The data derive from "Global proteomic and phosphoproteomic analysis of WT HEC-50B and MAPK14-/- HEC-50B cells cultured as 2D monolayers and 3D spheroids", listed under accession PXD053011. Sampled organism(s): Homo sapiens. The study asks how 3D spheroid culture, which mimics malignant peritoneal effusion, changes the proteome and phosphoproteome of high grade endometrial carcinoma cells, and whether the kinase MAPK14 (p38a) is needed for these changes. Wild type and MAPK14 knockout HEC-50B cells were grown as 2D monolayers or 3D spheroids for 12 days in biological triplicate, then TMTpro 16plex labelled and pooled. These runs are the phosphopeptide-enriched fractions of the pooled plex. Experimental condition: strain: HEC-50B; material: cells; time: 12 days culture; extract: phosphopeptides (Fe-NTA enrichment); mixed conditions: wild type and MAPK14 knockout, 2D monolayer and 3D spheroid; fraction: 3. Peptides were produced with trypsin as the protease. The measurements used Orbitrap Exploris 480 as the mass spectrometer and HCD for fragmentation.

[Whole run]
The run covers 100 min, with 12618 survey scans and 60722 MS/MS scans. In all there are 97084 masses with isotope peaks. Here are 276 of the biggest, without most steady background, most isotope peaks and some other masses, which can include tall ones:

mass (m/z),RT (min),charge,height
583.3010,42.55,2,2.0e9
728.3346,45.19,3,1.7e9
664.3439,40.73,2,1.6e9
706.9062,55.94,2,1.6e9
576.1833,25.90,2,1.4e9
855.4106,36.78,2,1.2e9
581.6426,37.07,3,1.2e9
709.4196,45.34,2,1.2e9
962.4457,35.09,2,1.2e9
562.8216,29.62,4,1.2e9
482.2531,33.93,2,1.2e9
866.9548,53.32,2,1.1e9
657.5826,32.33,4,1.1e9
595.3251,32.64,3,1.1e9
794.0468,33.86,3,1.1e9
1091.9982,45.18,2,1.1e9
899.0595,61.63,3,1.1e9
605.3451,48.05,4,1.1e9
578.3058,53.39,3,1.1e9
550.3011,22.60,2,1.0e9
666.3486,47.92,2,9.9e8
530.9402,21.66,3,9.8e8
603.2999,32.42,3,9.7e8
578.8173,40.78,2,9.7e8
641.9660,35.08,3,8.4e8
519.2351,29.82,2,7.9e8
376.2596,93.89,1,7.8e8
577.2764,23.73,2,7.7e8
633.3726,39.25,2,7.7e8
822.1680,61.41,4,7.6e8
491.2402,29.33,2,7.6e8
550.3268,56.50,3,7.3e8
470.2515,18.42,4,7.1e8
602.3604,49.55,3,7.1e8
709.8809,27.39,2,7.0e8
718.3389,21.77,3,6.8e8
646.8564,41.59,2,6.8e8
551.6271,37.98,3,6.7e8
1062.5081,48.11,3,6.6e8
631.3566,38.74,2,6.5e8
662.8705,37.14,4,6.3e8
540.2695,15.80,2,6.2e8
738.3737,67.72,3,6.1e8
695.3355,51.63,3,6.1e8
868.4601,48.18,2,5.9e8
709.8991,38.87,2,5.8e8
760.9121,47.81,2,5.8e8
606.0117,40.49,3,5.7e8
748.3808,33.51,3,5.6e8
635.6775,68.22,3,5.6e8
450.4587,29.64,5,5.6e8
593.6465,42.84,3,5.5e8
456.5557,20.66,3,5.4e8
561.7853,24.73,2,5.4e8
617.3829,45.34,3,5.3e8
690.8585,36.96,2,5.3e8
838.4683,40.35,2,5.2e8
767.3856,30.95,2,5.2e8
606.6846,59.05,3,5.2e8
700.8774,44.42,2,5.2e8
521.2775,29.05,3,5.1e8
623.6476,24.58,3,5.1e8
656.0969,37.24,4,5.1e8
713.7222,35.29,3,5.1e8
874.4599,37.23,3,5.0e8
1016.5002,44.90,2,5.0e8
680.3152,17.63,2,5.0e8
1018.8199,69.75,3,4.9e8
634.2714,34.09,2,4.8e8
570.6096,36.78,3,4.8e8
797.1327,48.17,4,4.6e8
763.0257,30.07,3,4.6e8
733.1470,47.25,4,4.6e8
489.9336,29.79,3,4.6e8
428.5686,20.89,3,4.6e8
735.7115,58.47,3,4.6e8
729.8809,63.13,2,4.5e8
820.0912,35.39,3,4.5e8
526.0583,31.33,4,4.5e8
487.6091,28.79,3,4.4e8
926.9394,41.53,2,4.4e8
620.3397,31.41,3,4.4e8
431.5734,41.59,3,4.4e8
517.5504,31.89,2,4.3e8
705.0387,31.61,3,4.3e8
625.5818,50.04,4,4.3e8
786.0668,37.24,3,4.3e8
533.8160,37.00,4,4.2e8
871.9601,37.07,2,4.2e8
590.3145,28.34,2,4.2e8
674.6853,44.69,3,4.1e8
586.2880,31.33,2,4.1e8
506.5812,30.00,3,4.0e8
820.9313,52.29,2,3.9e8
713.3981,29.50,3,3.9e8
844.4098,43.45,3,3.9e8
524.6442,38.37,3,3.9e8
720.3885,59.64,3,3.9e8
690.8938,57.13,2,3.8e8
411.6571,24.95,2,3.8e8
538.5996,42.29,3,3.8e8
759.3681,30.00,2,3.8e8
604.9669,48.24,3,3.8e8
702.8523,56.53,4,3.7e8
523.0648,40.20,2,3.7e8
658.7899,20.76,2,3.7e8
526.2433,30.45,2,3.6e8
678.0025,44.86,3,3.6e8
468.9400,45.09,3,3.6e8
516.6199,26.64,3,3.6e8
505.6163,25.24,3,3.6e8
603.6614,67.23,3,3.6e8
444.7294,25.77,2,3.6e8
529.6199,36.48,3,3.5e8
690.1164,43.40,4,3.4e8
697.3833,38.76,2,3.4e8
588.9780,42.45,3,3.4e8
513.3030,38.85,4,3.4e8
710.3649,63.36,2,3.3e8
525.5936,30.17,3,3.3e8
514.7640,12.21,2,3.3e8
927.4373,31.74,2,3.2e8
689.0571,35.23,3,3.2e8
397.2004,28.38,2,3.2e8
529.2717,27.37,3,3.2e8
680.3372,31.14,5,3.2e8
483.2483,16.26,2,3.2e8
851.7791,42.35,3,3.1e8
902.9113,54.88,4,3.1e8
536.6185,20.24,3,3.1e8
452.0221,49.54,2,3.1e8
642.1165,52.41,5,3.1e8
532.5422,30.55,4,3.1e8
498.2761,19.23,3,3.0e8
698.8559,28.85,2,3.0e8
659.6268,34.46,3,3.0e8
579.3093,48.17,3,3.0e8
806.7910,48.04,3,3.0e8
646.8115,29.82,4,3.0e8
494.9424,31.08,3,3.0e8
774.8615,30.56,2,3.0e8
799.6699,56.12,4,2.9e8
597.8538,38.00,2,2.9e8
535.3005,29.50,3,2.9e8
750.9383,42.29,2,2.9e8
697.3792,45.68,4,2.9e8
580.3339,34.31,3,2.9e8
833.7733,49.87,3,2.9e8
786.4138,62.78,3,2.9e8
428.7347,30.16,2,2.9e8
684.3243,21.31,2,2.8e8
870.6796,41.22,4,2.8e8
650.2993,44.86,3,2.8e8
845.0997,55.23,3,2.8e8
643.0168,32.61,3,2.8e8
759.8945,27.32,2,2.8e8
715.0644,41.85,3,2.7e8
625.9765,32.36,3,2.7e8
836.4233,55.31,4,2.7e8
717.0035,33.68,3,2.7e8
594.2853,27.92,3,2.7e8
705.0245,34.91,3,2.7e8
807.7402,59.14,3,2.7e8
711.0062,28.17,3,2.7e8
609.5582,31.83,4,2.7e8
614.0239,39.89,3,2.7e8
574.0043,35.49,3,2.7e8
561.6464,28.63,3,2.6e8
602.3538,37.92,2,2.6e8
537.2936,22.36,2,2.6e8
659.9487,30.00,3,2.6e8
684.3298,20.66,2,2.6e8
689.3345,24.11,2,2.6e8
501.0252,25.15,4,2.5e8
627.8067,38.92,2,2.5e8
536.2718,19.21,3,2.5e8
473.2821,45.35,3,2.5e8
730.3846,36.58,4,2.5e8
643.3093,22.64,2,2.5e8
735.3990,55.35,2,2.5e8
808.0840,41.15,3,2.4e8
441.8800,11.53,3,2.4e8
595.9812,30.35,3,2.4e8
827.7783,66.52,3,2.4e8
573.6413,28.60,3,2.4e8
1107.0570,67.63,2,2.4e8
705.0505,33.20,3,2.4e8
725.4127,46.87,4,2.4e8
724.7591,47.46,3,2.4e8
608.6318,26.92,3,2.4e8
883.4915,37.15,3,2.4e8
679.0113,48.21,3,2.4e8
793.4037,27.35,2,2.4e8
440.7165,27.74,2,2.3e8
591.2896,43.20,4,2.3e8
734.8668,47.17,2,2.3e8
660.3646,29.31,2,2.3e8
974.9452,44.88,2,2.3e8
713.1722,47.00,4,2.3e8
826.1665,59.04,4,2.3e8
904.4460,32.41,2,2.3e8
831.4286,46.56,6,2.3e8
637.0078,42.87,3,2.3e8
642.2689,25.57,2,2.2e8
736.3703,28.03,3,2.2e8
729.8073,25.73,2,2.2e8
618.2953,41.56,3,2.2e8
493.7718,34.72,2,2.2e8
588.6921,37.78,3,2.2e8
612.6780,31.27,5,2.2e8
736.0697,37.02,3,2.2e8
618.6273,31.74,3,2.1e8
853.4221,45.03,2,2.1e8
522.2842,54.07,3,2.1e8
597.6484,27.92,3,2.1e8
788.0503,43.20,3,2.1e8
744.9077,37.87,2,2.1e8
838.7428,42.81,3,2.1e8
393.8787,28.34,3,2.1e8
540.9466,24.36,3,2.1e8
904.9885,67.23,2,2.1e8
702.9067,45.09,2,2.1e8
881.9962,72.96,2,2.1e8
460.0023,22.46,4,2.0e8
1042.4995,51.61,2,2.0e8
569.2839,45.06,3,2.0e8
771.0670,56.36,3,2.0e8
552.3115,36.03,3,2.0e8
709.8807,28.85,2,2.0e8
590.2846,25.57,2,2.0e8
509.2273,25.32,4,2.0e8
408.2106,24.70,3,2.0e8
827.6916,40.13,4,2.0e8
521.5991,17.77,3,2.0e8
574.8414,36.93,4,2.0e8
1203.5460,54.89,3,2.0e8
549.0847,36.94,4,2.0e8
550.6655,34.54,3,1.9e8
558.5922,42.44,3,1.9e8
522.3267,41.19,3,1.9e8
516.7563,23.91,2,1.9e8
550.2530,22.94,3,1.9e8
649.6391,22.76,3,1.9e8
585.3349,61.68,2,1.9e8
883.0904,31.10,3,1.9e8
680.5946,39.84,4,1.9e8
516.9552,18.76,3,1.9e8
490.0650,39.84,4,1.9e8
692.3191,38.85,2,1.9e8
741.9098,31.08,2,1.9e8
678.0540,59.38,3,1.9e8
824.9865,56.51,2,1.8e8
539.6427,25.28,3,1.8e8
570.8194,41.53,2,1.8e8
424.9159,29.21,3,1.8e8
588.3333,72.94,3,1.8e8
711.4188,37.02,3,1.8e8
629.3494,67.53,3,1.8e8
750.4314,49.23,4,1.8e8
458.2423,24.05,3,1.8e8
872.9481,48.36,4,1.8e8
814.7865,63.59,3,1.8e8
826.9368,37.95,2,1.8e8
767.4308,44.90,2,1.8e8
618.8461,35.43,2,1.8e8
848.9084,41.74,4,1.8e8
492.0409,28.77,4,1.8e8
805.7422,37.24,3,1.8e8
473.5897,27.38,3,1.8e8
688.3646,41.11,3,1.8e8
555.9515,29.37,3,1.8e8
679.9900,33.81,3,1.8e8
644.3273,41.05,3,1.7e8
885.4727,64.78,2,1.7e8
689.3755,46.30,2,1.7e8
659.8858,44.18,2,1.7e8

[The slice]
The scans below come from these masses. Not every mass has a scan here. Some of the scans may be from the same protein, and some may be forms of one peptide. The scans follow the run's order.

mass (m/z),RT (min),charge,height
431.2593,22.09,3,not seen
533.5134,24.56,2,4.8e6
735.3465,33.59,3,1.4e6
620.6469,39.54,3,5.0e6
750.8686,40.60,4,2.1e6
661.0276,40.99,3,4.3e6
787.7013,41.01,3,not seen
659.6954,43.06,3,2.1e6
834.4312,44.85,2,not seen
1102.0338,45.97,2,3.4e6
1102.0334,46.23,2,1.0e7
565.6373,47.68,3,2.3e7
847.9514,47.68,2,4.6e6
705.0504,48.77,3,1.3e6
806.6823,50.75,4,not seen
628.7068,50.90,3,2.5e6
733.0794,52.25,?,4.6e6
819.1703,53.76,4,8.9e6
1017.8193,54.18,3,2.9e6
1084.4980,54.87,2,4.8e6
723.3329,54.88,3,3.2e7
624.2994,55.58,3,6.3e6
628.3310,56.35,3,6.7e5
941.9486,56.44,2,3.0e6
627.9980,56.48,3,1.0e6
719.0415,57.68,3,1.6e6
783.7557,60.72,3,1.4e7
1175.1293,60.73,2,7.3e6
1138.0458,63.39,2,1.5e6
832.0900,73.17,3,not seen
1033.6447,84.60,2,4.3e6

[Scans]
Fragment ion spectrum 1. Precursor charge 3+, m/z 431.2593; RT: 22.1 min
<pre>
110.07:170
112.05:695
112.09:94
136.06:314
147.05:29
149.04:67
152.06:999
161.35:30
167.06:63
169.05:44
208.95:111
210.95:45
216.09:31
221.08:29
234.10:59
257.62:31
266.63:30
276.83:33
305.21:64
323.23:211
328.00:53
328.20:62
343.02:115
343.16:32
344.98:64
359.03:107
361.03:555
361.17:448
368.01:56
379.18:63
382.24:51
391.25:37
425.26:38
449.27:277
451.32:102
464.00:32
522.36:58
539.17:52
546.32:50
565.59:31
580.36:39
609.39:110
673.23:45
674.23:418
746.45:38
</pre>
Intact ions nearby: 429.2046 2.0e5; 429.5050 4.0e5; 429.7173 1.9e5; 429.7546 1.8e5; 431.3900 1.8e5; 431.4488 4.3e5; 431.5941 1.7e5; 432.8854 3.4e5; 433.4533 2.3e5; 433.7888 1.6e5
Peak annotations:
mz,ion
449.27,b2
110.07,immonium H
609.39,y3
451.32,y1
305.21,tag ion
522.36,y2
546.32,b3
425.26,p-H2O+++
746.45,y4
Leading candidate: [+304.2071]-SGPHSAK[+304.2071] - 90%
Source protein: Cystathionine beta-synthase (CBS, P35520)

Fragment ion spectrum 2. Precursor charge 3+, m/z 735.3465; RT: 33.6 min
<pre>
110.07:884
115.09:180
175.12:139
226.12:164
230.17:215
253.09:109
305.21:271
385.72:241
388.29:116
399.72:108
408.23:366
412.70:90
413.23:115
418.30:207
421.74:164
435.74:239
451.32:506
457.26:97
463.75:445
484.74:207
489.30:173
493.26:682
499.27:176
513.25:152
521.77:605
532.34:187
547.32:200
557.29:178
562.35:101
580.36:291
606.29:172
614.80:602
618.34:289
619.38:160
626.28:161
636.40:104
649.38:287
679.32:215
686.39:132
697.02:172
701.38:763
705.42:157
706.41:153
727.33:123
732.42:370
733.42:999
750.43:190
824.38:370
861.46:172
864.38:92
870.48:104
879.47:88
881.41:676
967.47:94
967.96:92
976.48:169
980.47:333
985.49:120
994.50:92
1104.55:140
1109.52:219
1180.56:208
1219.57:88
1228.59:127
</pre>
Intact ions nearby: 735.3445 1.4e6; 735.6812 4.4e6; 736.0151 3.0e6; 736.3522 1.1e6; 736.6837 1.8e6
Peak annotations:
mz,ion
110.07,immonium H
701.38,b4-H3PO4
881.41,y8
824.38,y7
980.47,y9
618.34,b3
305.21,tag ion
1109.52,y10
1180.56,y11
489.30,b2
626.28,y5
175.12,y1
727.33,y6
864.38,y8-NH3
412.70,y7++
Leading candidate: [+304.2071]-PSET[+79.9663]PQAEVGPTGC[+57.0215]PHR - 99%
Source protein: Cystathionine beta-synthase (CBS, P35520)

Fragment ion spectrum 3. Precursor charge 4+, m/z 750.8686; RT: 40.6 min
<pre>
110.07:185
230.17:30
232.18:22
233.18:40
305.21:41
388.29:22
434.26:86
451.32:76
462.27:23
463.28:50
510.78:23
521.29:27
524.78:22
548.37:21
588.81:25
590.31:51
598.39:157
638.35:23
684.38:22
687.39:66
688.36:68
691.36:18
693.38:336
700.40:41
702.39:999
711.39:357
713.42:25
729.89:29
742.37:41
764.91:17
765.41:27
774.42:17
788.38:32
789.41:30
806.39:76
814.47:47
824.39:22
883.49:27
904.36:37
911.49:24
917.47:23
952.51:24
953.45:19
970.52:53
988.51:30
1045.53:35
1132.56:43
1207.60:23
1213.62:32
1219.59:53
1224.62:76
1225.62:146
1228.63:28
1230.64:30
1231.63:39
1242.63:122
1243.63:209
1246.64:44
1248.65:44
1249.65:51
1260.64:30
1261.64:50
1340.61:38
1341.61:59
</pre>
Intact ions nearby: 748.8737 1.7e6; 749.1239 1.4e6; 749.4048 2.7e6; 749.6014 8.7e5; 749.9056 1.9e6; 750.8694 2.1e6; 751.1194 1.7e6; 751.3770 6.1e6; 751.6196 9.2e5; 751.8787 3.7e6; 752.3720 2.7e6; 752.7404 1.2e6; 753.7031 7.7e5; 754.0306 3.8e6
Peak annotations:
mz,ion
110.07,immonium H
688.36,y6
1219.59,y12
463.28,b2
1132.56,y11
305.21,tag ion
700.40,b5-H3PO4
1045.53,y10
789.41,y7
988.51,y9
588.81,b10-H3PO4++
911.49,b7-H3PO4
917.47,y8
638.35,b11-H3PO4++
462.27,y4
524.78,b8-H3PO4++
Leading candidate: [+304.2071]-SAPAS[+79.9663]PNHAGVLSAHSSGAQTPESLSR - 90%
Source protein: Forkhead box protein K2 (FOXK2, Q01167)

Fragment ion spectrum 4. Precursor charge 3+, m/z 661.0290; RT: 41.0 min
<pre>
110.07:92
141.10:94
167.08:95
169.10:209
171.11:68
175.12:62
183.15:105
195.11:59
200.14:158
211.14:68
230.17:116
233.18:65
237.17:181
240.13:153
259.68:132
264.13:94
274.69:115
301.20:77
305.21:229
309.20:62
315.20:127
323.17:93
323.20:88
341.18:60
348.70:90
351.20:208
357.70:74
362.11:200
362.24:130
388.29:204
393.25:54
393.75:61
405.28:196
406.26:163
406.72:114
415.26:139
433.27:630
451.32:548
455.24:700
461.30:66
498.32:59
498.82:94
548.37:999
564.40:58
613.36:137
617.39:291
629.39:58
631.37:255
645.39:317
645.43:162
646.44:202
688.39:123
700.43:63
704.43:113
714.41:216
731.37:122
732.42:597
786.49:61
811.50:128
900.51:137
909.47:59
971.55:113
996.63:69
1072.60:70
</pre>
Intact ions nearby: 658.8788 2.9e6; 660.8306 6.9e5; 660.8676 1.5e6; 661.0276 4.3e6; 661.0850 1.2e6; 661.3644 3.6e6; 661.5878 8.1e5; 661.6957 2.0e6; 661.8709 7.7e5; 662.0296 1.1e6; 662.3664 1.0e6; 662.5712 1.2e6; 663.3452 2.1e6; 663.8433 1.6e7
Peak annotations:
mz,ion
548.37,y2
455.24,y5++
433.27,b2
732.42,b5
451.32,y1
617.39,y3-H3PO4
631.37,b4
305.21,tag ion
714.41,b5-H2O
169.10,internal AP
362.11,internal PPS[+79.9663]
405.28,a2
406.26,y5-H3PO4++
240.13,internal PAA
415.26,b2-H2O
900.51,b7
613.36,b4-H2O
362.24,b1
811.50,y5-H3PO4
274.69,y2++
406.72,y4++
704.43,a5
971.55,b8
141.10,internal AP-CO
1072.60,b9
309.20,y3-H3PO4++
341.18,internal TPAA
195.11,internal PP
909.47,y5
Leading candidate: [+304.2071]-GAPTTPAATPPS[+79.9663]PK[+304.2071] - 99%
Source protein: Nascent polypeptide-associated complex subunit alpha, muscle-specific form (NACA, E9PAV3)

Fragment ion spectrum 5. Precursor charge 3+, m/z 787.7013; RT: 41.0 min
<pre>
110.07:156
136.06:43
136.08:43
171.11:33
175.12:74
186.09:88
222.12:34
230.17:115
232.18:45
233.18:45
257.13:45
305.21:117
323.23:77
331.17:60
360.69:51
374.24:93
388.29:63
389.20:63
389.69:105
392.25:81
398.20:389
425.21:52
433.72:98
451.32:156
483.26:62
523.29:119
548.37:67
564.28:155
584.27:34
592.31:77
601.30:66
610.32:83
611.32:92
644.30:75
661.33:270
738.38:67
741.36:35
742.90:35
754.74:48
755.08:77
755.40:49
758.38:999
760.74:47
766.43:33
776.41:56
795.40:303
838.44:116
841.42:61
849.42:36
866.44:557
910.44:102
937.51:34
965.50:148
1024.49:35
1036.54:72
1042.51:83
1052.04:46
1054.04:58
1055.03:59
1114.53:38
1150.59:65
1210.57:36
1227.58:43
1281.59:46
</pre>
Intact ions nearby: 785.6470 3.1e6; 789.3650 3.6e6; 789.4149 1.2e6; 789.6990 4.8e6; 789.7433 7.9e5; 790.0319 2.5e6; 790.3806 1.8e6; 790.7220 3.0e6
Peak annotations: no assignments
Leading candidate: unidentified

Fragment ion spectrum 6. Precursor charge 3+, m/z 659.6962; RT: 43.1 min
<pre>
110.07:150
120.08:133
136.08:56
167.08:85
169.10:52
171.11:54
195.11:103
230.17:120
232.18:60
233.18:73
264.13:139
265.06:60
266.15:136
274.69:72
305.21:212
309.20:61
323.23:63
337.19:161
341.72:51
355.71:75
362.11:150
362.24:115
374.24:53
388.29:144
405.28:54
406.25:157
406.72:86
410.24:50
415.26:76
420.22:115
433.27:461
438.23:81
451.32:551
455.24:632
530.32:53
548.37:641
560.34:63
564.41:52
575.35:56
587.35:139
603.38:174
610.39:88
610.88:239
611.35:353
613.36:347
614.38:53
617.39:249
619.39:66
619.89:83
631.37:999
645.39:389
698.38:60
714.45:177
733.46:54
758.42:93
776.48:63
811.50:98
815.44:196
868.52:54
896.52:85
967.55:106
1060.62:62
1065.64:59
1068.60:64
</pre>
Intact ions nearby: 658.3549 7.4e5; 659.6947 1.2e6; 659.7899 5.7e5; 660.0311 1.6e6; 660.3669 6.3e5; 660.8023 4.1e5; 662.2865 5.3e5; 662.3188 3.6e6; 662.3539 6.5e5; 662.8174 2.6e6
Peak annotations:
mz,ion
631.37,b4
548.37,y2
455.24,y5++
451.32,y1
433.27,b2
613.36,b4-H2O
617.39,y3-H3PO4
305.21,tag ion
714.45,y4-H3PO4
603.38,a4
337.19,internal PPAA
406.25,y5-H3PO4++
362.11,internal PPS[+79.9663]
266.15,internal PPA
362.24,b1
967.55,b8
195.11,internal PP
811.50,y5-H3PO4
406.72,y4++
896.52,b7
438.23,internal PPAAT
415.26,b2-H2O
274.69,y2++
1068.60,b9
309.20,y3-H3PO4++
265.06,internal PS[+79.9663]
868.52,a7
405.28,a2
530.32,b3
169.10,internal AP
Leading candidate: [+304.2071]-GAPTPPAATPPS[+79.9663]PK[+304.2071] - 99%
Source protein: Nascent polypeptide-associated complex subunit alpha, muscle-specific form (NACA, E9PAV3)

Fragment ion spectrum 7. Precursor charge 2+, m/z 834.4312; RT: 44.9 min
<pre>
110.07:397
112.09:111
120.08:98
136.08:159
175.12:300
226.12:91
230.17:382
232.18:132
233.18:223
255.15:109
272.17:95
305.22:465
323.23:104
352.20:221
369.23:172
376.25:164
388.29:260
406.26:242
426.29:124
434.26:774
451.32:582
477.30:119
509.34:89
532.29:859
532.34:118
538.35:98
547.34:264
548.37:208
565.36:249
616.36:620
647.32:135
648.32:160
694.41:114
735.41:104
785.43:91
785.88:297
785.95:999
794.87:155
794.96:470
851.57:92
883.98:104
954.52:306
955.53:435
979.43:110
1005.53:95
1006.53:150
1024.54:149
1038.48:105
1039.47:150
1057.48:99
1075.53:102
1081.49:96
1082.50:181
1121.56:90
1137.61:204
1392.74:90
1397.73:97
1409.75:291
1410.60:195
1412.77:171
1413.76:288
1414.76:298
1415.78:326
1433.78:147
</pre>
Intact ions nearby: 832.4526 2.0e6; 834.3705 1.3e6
Peak annotations:
mz,ion
434.26,b1
616.36,b3-H3PO4
451.32,y1
305.22,tag ion
954.52,y5
547.34,b2
565.36,y2
406.26,a1
136.08,immonium Y
694.41,y3
1005.53,b6-H3PO4
Leading candidate: [+304.2071]-EIS[+79.9663]PYENK[+304.2071] - 99%
Source protein: Outer kinetochore KNL1 complex subunit KNL1 (KNL1, Q8NG31)

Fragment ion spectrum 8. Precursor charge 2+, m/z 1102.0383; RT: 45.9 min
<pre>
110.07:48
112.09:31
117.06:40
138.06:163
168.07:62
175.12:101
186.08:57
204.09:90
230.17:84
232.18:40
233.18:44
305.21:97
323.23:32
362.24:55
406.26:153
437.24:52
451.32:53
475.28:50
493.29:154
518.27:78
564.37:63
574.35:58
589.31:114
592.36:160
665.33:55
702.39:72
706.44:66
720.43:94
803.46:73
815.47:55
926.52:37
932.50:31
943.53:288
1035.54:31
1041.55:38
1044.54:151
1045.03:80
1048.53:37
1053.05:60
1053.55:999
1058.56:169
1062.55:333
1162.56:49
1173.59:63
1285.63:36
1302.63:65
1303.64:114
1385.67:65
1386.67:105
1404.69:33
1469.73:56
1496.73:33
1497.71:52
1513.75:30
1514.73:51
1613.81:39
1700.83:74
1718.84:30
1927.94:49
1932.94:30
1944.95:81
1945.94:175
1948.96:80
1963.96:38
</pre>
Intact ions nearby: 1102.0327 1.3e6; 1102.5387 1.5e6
Peak annotations:
mz,ion
943.53,y9
1058.56,y10
592.36,b3
493.29,b2
406.26,b1
589.31,y6
1386.67,y13-H3PO4 isotope
175.12,y1
305.21,tag ion
518.27,y5
803.46,b5-H3PO4
702.39,y7
1385.67,y13-H3PO4
1302.63,y12
1173.59,y11
564.37,a3
1053.05,p-H3PO4++
574.35,b3-H2O
815.47,y8
475.28,b2-H2O
1162.56,b8-H3PO4
926.52,y9-NH3
112.09,immonium R-NH3
932.50,b6-H3PO4
Leading candidate: [+304.2071]-TSVQT[+79.9663]EDDQLIAGQSAR - 99%
Source protein: Catenin alpha-1 (CTNNA1, P35221) (or a close relative)

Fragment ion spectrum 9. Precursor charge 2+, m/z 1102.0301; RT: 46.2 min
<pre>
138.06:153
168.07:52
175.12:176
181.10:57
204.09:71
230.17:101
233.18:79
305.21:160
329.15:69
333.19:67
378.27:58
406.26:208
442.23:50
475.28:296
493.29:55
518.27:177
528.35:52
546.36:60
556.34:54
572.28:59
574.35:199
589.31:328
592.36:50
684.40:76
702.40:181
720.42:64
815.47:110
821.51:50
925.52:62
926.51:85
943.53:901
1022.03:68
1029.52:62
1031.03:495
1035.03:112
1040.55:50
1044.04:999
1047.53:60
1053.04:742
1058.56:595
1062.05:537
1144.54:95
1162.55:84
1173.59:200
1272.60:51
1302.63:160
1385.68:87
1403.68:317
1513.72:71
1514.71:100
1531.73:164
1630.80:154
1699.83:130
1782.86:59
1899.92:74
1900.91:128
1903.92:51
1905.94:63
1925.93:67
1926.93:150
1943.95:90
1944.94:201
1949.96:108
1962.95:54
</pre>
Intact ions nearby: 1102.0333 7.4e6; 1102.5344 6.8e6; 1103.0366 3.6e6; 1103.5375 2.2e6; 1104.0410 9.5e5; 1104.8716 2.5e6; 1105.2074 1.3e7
Same precursor as scan 8 and at about the same time. Shared peaks include scan 8's y1, y5, y6, y8, y9, y10, y11 and y12.
Peak annotations:
mz,ion
943.53,y9
1053.04,p-H3PO4++
1058.56,y10
589.31,y6
475.28,b2-H2O
406.26,b1
1173.59,y11
574.35,b3-H2O
518.27,y5
175.12,y1
305.21,tag ion
1302.63,y12
1699.83,y16-H3PO4
815.47,y8
926.51,y9-NH3
1162.55,b8-H3PO4
1513.72,y14-H3PO4
333.19,y3
720.42,b4
925.52,y9-H2O
1047.53,b7-H3PO4
572.28,y6-NH3
378.27,a1
493.29,b2
592.36,b3
1040.55,y10-H2O
Leading candidate: [+304.2071]-TSVQT[+79.9663]EDDQLIAGQSAR - 70%; alternatively [+304.2071]-TS[+79.9663]VQTEDDQLIAGQSAR - 30%
Source protein: Catenin alpha-1 (CTNNA1, P35221) (or a close relative)

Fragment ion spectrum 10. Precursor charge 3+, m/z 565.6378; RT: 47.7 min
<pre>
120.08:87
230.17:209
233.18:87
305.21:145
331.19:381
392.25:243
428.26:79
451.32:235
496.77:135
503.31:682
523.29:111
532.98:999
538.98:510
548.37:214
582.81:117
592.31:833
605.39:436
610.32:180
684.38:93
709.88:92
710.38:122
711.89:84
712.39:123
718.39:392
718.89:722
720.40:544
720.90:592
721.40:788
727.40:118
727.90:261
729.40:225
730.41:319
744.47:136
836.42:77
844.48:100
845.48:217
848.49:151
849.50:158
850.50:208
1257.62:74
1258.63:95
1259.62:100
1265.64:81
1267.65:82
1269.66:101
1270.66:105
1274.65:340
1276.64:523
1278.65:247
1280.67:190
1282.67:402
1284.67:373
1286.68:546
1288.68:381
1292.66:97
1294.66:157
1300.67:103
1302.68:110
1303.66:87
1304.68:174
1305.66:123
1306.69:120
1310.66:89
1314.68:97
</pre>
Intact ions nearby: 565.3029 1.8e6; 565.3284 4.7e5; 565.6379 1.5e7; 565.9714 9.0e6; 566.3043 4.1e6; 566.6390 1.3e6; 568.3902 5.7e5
Peak annotations:
mz,ion
532.98,p-H3PO4+++
592.31,b3-H3PO4
503.31,y6++
605.39,y3
392.25,b1
451.32,y1
548.37,y2
305.21,tag ion
744.47,y4-NH3
496.77,b6-H3PO4++
523.29,b2
120.08,immonium F
1303.66,y8
836.42,b5-H3PO4
Leading candidate: [+304.2071]-SMS[+79.9663]PFRGPK[+304.2071] - 99%
Source protein: Membrane-associated tyrosine- and threonine-specific cdc2-inhibitory kinase (PKMYT1, Q99640)

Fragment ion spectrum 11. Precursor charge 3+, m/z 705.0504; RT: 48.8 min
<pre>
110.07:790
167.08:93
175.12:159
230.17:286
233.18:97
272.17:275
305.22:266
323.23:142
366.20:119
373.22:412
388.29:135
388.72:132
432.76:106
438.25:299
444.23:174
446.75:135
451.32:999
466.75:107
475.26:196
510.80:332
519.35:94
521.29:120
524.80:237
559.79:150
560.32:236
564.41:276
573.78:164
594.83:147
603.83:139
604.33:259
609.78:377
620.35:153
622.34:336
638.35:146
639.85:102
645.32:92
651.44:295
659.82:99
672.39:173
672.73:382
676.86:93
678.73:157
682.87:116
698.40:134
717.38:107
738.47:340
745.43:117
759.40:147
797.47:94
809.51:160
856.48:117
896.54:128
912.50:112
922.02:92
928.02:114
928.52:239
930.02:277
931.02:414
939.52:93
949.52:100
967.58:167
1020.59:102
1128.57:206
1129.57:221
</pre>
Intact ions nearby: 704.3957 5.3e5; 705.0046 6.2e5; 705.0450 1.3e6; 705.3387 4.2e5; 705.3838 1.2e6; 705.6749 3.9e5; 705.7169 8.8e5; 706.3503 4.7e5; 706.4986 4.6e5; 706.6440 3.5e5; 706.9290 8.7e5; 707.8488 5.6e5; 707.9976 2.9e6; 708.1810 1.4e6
Peak annotations:
mz,ion
451.32,y1
373.22,b4-H3PO4++
672.73,p-H3PO4+++ isotope
738.47,y4
651.44,y3
564.41,y2
305.22,tag ion
524.80,b7-H3PO4++
475.26,b6-H3PO4++
672.39,p-H3PO4+++
967.58,y7
573.78,b7++
809.51,y5
603.83,b9-H3PO4++
446.75,b5-H3PO4++
896.54,y6
745.43,b4-H3PO4
682.87,b11-H3PO4++
949.52,b6-H3PO4
Leading candidate: [+304.2071]-RSQS[+79.9663]FGVASASSIK[+304.2071] - 90%; alternatively [+304.2071]-RS[+79.9663]QSFGVASASSIK[+304.2071] - 5%
Source protein: Smoothelin-like protein 2 (SMTNL2, Q2TAL5)

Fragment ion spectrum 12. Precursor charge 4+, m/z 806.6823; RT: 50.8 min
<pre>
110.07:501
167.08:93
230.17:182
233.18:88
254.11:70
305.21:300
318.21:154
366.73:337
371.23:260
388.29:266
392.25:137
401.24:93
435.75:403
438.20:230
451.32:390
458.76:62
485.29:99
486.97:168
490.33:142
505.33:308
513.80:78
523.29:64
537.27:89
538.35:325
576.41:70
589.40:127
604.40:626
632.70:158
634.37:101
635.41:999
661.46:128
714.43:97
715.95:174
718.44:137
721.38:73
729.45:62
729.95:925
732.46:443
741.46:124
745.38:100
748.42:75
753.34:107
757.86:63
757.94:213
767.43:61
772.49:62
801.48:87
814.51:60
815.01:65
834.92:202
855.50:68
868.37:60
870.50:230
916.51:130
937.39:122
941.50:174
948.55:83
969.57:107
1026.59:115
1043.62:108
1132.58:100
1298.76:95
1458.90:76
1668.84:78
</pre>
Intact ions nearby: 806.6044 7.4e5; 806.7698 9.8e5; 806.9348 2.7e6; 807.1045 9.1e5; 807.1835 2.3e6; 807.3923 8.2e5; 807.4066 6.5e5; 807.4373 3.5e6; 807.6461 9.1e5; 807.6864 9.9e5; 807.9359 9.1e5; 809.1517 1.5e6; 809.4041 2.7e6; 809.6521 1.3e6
Peak annotations: no assignments
Leading candidate: no confident match

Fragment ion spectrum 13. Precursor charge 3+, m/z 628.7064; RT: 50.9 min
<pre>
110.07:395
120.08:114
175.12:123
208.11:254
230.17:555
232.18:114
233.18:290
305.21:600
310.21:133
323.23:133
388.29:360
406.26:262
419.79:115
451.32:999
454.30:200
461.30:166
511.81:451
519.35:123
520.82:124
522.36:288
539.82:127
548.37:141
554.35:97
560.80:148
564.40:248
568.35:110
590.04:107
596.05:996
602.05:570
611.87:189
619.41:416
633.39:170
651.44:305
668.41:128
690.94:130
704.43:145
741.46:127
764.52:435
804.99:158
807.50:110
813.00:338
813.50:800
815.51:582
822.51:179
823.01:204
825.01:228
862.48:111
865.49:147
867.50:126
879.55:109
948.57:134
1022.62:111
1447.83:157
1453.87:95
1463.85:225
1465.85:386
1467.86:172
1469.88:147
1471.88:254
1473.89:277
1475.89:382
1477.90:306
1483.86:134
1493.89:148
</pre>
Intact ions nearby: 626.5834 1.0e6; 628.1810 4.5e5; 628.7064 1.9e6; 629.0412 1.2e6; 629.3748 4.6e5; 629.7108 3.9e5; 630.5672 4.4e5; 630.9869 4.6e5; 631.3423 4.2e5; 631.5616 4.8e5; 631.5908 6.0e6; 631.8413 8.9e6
Peak annotations:
mz,ion
451.32,y1
596.05,p-H3PO4+++
305.21,tag ion
511.81,b4-H3PO4++
764.52,y4
651.44,y3
406.26,b1
564.40,y2
454.30,b3-H3PO4++
611.87,b6-H3PO4++
560.80,b4++
948.57,y6-H3PO4
690.94,y7-H3PO4++
668.41,b7-H3PO4++
419.79,b2++
1022.62,b4-H3PO4
568.35,b5-H3PO4++
879.55,y5
Leading candidate: [+304.2071]-TK[+304.2071]S[+79.9663]DLSLK[+304.2071] - 99%
Source protein: Two pore channel protein 1 (TPCN1, Q9ULQ1)

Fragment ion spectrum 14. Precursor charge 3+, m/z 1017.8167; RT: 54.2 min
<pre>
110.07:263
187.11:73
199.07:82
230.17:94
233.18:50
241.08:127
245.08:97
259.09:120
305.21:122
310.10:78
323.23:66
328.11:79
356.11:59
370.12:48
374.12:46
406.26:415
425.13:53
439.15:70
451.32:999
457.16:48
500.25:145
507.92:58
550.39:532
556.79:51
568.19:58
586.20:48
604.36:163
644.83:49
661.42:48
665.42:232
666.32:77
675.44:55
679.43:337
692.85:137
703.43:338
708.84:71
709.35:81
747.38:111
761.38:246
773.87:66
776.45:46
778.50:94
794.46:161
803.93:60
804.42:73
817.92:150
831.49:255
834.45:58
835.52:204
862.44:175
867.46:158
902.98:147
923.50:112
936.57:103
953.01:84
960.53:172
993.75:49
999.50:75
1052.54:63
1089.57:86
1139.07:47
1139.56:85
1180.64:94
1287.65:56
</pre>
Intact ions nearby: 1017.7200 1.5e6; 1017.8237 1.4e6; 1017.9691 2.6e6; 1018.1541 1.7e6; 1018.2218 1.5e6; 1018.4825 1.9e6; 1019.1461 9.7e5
Peak annotations:
mz,ion
451.32,y1
550.39,y2
406.26,b1
703.43,b4
679.43,y3
831.49,b5
835.52,y5
960.53,b6
604.36,b3
241.08,internal EE-H2O
305.21,tag ion
259.09,internal EE
936.57,y6
245.08,internal DE
778.50,y4
1180.64,y8
1089.57,b7
1287.65,b9-H3PO4
675.44,a4
661.42,y3-H2O
Leading candidate: [+304.2071]-TPTVQEES[+79.9663]EEEEVDETGVEVK[+304.2071] - 99%
Source protein: Nascent polypeptide-associated complex subunit alpha, muscle-specific form (NACA, E9PAV3) (or a close relative)

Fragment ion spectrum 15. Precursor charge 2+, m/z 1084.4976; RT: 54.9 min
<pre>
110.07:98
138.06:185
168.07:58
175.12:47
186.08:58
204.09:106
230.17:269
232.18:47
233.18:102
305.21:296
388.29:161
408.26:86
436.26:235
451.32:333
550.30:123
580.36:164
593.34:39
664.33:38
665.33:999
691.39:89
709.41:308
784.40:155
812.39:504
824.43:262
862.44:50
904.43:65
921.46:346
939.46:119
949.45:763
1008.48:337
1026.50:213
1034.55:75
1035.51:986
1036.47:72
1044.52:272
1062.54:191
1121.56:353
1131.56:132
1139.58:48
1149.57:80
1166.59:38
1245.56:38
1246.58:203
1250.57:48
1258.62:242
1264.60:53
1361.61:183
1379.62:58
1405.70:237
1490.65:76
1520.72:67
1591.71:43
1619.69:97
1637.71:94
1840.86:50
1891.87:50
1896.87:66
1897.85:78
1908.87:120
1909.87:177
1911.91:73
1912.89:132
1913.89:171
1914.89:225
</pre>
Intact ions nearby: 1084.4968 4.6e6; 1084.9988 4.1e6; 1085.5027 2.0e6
Peak annotations:
mz,ion
665.33,b3
1035.51,p-H3PO4++
949.45,b5
812.39,b4
1121.56,y7-H3PO4
921.46,a5
1008.48,y6-H3PO4
451.32,y1
709.41,y3
305.21,tag ion
824.43,y4
1258.62,y8-H3PO4
1405.70,y9-H3PO4
436.26,b1
1246.58,b8-H3PO4
1062.54,b6
1361.61,b9-H3PO4
580.36,y2
784.40,a4
1131.56,b7-H3PO4
550.30,b2
939.46,y5
110.07,immonium H
1619.69,b11-H3PO4
691.39,y3-H2O
408.26,a1
1490.65,b10-H3PO4
1034.55,a6
1520.72,y10-H3PO4
Leading candidate: [+304.2071]-MNDFHIS[+79.9663]DDEEK[+304.2071] - 99%
Source protein: Microtubule-associated protein 9 (MAP9, Q49MG5)

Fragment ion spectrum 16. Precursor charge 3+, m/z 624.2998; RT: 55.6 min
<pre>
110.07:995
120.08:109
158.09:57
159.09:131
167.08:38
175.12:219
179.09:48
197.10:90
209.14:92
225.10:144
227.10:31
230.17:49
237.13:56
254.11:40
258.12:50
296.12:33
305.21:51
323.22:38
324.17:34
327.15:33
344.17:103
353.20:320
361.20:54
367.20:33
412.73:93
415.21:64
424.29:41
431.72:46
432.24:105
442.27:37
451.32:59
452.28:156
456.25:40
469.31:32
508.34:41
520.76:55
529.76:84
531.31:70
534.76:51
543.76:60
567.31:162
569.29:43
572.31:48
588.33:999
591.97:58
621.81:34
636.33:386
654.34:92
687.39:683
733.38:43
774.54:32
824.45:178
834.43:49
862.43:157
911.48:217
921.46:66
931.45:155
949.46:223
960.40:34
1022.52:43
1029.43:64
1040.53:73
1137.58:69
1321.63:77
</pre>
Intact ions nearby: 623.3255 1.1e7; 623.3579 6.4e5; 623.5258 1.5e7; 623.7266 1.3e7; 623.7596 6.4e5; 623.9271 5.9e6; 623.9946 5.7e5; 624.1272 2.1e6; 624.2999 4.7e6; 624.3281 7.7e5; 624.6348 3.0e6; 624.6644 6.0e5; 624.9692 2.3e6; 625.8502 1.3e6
Peak annotations:
mz,ion
588.33,y5
110.07,immonium H
687.39,y6
636.33,b3-H3PO4
949.46,b6-H3PO4
175.12,y1
911.48,y8
824.45,y7
567.31,b2
862.43,b5-H3PO4
452.28,b1
225.10,internal SH
159.09,immonium W
120.08,immonium F
432.24,y3
344.17,y2-NH3
412.73,y7++
209.14,internal HV-CO
197.10,internal SH-CO
1321.63,y12-H3PO4
1040.53,y9
531.31,y4
1137.58,y10
415.21,y3-NH3
1029.43,b6-H2O
543.76,b7-H3PO4++
158.09,y1-NH3
237.13,internal HV
361.20,y2
305.21,tag ion
258.12,internal AW
1022.52,y9-H2O
733.38,b4-H3PO4
569.29,y10++
424.29,a1
456.25,y8++
960.40,b5
621.81,b9-H3PO4++
324.17,internal SHV
227.10,internal PE
Leading candidate: [+304.2071]-FDS[+79.9663]PESHVGVAWR - 99%
Source protein: Cystathionine beta-synthase (CBS, P35520)

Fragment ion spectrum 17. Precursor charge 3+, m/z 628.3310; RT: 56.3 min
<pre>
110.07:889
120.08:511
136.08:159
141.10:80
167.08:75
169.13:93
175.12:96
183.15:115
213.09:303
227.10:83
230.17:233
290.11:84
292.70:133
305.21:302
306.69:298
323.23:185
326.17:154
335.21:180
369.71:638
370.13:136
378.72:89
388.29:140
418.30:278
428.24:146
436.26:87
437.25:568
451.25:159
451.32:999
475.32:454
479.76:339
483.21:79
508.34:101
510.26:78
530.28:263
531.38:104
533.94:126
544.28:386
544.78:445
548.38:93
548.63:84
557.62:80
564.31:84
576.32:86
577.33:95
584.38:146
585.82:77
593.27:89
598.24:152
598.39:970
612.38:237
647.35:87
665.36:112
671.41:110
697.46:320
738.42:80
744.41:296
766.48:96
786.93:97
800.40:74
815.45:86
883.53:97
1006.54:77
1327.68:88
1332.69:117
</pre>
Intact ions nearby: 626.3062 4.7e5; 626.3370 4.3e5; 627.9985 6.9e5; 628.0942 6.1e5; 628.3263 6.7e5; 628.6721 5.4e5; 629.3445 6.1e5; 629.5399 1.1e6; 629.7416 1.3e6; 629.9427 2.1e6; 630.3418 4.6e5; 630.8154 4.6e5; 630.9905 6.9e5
Peak annotations:
mz,ion
451.32,y1
598.39,y2
110.07,immonium H
369.71,b5-H3PO4++
120.08,immonium F
475.32,b2
544.78,b8-H3PO4++ isotope
544.28,b8-H3PO4++
479.76,b7-H3PO4++
697.46,y3
305.21,tag ion
306.69,b3++
418.30,b1
612.38,b3
335.21,b4++
451.25,b6-H3PO4++
136.08,immonium Y
584.38,a3
883.53,y5
593.27,b8++
738.42,b5-H3PO4
Leading candidate: [+304.2071]-LGHGS[+79.9663]YGEVFK[+304.2071] as its M+1 isotope - 98%
Source protein: Membrane-associated tyrosine- and threonine-specific cdc2-inhibitory kinase (PKMYT1, Q99640)

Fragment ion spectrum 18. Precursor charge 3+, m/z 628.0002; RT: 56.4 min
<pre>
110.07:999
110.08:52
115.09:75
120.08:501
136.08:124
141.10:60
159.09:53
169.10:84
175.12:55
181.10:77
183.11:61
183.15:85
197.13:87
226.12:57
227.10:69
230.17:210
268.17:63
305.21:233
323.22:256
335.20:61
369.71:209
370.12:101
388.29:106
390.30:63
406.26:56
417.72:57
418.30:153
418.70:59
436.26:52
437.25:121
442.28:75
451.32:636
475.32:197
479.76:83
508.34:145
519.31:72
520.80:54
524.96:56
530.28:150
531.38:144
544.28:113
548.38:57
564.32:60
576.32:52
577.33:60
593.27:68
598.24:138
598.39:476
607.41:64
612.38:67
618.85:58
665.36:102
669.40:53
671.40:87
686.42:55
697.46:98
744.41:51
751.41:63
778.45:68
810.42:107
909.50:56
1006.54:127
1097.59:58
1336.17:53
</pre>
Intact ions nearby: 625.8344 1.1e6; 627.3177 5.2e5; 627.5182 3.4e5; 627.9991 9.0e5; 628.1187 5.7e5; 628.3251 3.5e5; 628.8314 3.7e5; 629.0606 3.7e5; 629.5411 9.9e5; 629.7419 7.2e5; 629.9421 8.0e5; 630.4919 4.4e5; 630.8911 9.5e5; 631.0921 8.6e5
Peak annotations:
mz,ion
110.07,immonium H
451.32,y1
120.08,immonium F
598.39,y2
305.21,tag ion
369.71,b5-H3PO4++
475.32,b2
418.30,b1
136.08,immonium Y
544.28,b8-H3PO4++
697.46,y3
479.76,b7-H3PO4++
593.27,b8++
612.38,b3
390.30,a1
335.20,b4++
418.70,b5++
669.40,b4
Leading candidate: [+304.2071]-LGHGS[+79.9663]YGEVFK[+304.2071] - 99%
Source protein: Membrane-associated tyrosine- and threonine-specific cdc2-inhibitory kinase (PKMYT1, Q99640)

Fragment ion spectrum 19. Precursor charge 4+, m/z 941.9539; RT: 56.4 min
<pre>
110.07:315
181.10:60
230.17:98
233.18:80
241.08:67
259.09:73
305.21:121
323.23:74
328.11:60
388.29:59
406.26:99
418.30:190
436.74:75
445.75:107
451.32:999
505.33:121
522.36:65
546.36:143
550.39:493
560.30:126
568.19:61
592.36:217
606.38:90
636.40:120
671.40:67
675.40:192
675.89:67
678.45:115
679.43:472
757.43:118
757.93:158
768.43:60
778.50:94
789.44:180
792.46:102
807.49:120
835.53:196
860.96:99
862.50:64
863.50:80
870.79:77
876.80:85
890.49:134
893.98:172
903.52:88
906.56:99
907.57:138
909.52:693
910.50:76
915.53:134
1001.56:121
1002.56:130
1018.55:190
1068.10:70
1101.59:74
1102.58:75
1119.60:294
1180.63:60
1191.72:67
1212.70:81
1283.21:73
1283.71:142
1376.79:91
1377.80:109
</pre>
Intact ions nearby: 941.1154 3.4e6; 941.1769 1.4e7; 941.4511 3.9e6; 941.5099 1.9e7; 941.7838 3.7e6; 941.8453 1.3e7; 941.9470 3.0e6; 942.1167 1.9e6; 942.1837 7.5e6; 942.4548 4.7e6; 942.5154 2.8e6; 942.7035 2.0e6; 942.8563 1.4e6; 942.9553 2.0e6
Peak annotations:
mz,ion
451.32,y1
550.39,y2
679.43,y3
1119.60,b7
835.53,y5
675.40,b3
418.30,b1
1018.55,b6
789.44,b4
546.36,b2
890.49,b5
305.21,tag ion
778.50,y4
1102.58,b7-H2O isotope
1101.59,b7-H2O
259.09,internal EE
241.08,internal EE-H2O
1180.63,y8
Leading candidate: [+304.2071]-IQENTQTPT[+79.9663]VQEESEEEEVDETGVEVK[+304.2071] - 50%; alternatively [+304.2071]-IQENTQTPTVQEES[+79.9663]EEEEVDETGVEVK[+304.2071] - 45%
Source protein: Nascent polypeptide-associated complex subunit alpha, muscle-specific form (NACA, E9PAV3) (or a close relative)

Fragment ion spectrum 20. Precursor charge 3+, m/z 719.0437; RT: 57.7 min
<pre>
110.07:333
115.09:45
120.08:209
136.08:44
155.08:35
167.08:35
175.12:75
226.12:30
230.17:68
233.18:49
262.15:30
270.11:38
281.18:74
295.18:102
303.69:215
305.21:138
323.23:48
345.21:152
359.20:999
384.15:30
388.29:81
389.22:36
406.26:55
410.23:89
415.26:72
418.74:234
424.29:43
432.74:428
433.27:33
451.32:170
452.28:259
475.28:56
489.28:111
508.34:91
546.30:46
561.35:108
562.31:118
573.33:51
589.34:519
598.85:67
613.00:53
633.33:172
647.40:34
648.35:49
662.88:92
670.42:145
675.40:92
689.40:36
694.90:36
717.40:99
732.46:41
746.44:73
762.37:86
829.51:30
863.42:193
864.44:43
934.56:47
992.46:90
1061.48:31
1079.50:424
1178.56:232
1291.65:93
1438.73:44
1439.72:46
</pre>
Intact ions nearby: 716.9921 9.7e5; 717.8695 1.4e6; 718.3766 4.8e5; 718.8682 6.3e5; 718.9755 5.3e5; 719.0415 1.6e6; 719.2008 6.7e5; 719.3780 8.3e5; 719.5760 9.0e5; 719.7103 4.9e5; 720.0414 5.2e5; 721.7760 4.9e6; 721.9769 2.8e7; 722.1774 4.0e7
Peak annotations:
mz,ion
359.20,b3++
589.34,b2
432.74,b4++
1079.50,y10
110.07,immonium H
452.28,b1
1178.56,y11
120.08,immonium F
863.42,y8
633.33,y6
305.21,tag ion
489.28,y4
561.35,a2
295.18,b2++
717.40,b3
1291.65,y12
992.46,y9
762.37,y7
175.12,y1
573.33,b7-H2O++
1439.72,y13 isotope
546.30,y5
1438.73,y13
424.29,a1
389.22,internal QFL
689.40,a3
1061.48,y10-H2O
262.15,y2
Leading candidate: [+304.2071]-FHQFLVSETESGNISR - 99%
Source protein: RNA cytosine C(5)-methyltransferase NSUN2 (NSUN2, Q08J23)

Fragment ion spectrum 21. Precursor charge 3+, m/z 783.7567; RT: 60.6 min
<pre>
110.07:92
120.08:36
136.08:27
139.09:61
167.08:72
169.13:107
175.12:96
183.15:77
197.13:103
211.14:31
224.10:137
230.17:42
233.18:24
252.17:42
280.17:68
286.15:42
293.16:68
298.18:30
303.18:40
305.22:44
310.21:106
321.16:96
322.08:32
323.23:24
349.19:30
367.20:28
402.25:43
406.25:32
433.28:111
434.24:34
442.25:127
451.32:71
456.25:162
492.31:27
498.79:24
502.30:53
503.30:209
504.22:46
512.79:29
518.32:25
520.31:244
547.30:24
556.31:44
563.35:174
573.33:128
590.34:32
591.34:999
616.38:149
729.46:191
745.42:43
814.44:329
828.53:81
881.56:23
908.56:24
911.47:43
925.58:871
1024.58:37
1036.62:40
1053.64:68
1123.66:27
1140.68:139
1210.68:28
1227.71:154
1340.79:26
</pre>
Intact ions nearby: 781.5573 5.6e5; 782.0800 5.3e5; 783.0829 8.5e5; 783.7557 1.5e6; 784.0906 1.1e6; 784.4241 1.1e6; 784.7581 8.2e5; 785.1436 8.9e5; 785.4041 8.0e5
Peak annotations:
mz,ion
591.34,b3
925.58,y8
814.44,b6-H3PO4
520.31,b2
503.30,y4
729.46,y6
563.35,a3
1227.71,y11
616.38,y5
1140.68,y10
573.33,b3-H2O
433.28,b1
169.13,internal PV-CO
310.21,internal PVL
197.13,internal PV
175.12,y1
828.53,y7
183.15,internal PL-CO
1053.64,y9
280.17,internal PLS-H2O
502.30,b2-H2O
305.22,tag ion
745.42,b5
402.25,y3
286.15,y2-NH3
303.18,y2
1036.62,y9-NH3
1024.58,b8-H3PO4
322.08,internal PGS[+79.9663]
211.14,internal PL
298.18,internal PLS
1210.68,y11-NH3
492.31,a2
1123.66,y10-NH3
1340.79,y12
518.32,y9-H2O++
908.56,y8-NH3
Leading candidate: [+304.2071]-QSAPGS[+79.9663]PLSSQPVLITVQR - 99%
Source protein: Forkhead box protein K2 (FOXK2, Q01167)

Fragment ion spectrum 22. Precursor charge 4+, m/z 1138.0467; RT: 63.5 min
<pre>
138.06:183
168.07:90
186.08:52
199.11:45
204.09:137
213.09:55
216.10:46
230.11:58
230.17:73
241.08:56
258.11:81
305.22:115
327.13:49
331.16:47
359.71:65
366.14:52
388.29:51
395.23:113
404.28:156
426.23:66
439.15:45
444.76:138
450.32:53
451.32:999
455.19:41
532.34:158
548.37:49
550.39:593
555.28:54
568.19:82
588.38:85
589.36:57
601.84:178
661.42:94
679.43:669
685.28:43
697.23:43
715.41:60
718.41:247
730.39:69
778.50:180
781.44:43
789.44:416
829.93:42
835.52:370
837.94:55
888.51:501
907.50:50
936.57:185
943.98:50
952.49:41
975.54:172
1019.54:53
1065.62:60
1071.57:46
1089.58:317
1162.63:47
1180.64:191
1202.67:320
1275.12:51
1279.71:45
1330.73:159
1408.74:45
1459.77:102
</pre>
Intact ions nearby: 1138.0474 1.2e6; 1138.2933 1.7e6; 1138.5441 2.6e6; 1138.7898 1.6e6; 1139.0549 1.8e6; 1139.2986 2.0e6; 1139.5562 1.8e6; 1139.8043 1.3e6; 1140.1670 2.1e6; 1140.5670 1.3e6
Peak annotations:
mz,ion
451.32,y1
679.43,y3
550.39,y2
888.51,b6
789.44,b5
835.52,y5
1202.67,b9
1089.58,b8
718.41,b4
1180.64,y8
936.57,y6
778.50,y4
975.54,b7
1330.73,b10
532.34,b2
404.28,b1
305.22,tag ion
1459.77,b11
661.42,y3-H2O
258.11,internal QE
426.23,internal PTVQ
230.11,internal TQ
589.36,b3
555.28,internal PTVQE
331.16,internal TQT
1162.63,y8-H2O
216.10,internal NT
1071.57,b8-H2O
1408.74,y10
199.11,internal TP
1279.71,y9
Leading candidate: [+304.2071]-VQGEAVSNIQENTQTPTVQEES[+79.9663]EEEEVDETGVEVK[+304.2071] - 45%; alternatively [+304.2071]-VQGEAVSNIQENTQT[+79.9663]PTVQEESEEEEVDETGVEVK[+304.2071] - 25%; alternatively [+304.2071]-VQGEAVSNIQENTQTPT[+79.9663]VQEESEEEEVDETGVEVK[+304.2071] - 25%
Source protein: Nascent polypeptide-associated complex subunit alpha, muscle-specific form (NACA, E9PAV3)

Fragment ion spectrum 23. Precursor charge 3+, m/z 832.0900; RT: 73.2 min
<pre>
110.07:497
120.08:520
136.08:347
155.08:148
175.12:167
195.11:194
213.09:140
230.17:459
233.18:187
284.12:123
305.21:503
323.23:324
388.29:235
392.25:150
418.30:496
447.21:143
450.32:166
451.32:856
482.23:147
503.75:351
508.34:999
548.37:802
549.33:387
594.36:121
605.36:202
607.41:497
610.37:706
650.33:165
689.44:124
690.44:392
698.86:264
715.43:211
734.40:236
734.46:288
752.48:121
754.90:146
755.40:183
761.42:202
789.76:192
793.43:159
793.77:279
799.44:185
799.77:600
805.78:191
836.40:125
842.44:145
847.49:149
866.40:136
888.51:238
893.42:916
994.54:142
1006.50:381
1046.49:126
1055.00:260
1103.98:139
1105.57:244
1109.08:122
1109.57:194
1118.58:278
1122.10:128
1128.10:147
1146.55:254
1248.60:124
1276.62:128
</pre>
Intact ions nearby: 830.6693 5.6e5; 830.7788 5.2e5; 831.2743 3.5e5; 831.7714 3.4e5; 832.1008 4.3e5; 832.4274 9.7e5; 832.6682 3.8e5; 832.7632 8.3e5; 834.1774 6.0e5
Peak annotations:
mz,ion
893.42,b6
610.37,y6
305.21,tag ion
1006.50,b7
1105.57,b8
799.44,p-H3PO4+++
175.12,y1
650.33,b3
994.54,y10-H3PO4
1276.62,y12
836.40,b5
Leading candidate: [+304.2071]-TEDGEGIVIALSVDT[+79.9663]PPAAVR - 75%; alternatively [+304.2071]-TEDGEGIVIALS[+79.9663]VDTPPAAVR - 15%
Source protein: Forkhead box protein K2 (FOXK2, Q01167)

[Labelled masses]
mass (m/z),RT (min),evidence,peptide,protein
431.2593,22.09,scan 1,[+304.2071]-SGPHSAK[+304.2071],CBS
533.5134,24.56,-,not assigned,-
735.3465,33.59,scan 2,[+304.2071]-PSET[+79.9663]PQAEVGPTGC[+57.0215]PHR,CBS
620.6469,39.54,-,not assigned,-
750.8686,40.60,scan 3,[+304.2071]-SAPAS[+79.9663]PNHAGVLSAHSSGAQTPESLSR,FOXK2
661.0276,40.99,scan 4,[+304.2071]-GAPTTPAATPPS[+79.9663]PK[+304.2071],NACA
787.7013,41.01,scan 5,not assigned,-
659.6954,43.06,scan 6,[+304.2071]-GAPTPPAATPPS[+79.9663]PK[+304.2071],NACA
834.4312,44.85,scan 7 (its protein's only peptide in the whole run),[+304.2071]-EIS[+79.9663]PYENK[+304.2071],KNL1 (rests on one peptide)
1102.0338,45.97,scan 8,[+304.2071]-TSVQT[+79.9663]EDDQLIAGQSAR,CTNNA1 (or a close relative)
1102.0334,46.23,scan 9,[+304.2071]-TSVQT[+79.9663]EDDQLIAGQSAR (site uncertain),CTNNA1 (or a close relative)
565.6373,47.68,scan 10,[+304.2071]-SMS[+79.9663]PFRGPK[+304.2071],PKMYT1
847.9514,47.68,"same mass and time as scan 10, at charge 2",[+304.2071]-SMS[+79.9663]PFRGPK[+304.2071],PKMYT1
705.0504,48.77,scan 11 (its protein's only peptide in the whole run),[+304.2071]-RSQS[+79.9663]FGVASASSIK[+304.2071] (site uncertain),SMTNL2 (rests on one peptide)
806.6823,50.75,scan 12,not assigned,-
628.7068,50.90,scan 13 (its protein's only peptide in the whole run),[+304.2071]-TK[+304.2071]S[+79.9663]DLSLK[+304.2071],TPCN1 (rests on one peptide)
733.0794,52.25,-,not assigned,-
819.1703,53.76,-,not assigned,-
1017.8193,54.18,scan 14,[+304.2071]-TPTVQEES[+79.9663]EEEEVDETGVEVK[+304.2071],NACA (or a close relative)
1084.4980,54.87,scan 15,[+304.2071]-MNDFHIS[+79.9663]DDEEK[+304.2071],MAP9
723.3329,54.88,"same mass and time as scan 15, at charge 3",[+304.2071]-MNDFHIS[+79.9663]DDEEK[+304.2071],MAP9
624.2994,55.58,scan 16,[+304.2071]-FDS[+79.9663]PESHVGVAWR,CBS
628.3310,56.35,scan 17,[+304.2071]-LGHGS[+79.9663]YGEVFK[+304.2071] as its M+1 isotope,PKMYT1
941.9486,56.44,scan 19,[+304.2071]-IQENTQTPT[+79.9663]VQEESEEEEVDETGVEVK[+304.2071] (site uncertain),NACA (or a close relative)
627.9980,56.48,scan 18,[+304.2071]-LGHGS[+79.9663]YGEVFK[+304.2071],PKMYT1
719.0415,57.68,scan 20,[+304.2071]-FHQFLVSETESGNISR,NSUN2
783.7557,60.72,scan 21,[+304.2071]-QSAPGS[+79.9663]PLSSQPVLITVQR,FOXK2
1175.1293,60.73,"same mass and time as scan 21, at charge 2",[+304.2071]-QSAPGS[+79.9663]PLSSQPVLITVQR,FOXK2
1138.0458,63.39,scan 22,[+304.2071]-VQGEAVSNIQENTQTPTVQEES[+79.9663]EEEEVDETGVEVK[+304.2071] (site uncertain),NACA
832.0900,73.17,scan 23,[+304.2071]-TEDGEGIVIALSVDT[+79.9663]PPAAVR (site uncertain),FOXK2
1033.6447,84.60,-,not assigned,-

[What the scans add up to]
- Scans 1, 2 and 16: 3 peptides of Cystathionine beta-synthase (CBS, P35520). These scans cover residues 2-25 and 197-209 of its 551 residues.
- Scans 3, 21 and 23: 3 peptides of Forkhead box protein K2 (FOXK2, Q01167). These scans cover residues 369-395, 423-441 and 634-654 of its 660 residues.
- Scans 4, 6, 14, 19 and 22: 5 peptides of Nascent polypeptide-associated complex subunit alpha, muscle-specific form (NACA, E9PAV3). These scans cover residues 938-951, 1124-1137 and 2008-2042 of its 2078 residues. 2 of the peptides could also come from a close relative.
- Scans 10, 17 and 18: 2 peptides of Membrane-associated tyrosine- and threonine-specific cdc2-inhibitory kinase (PKMYT1, Q99640). These scans cover residues 116-126 and 141-149 of its 499 residues.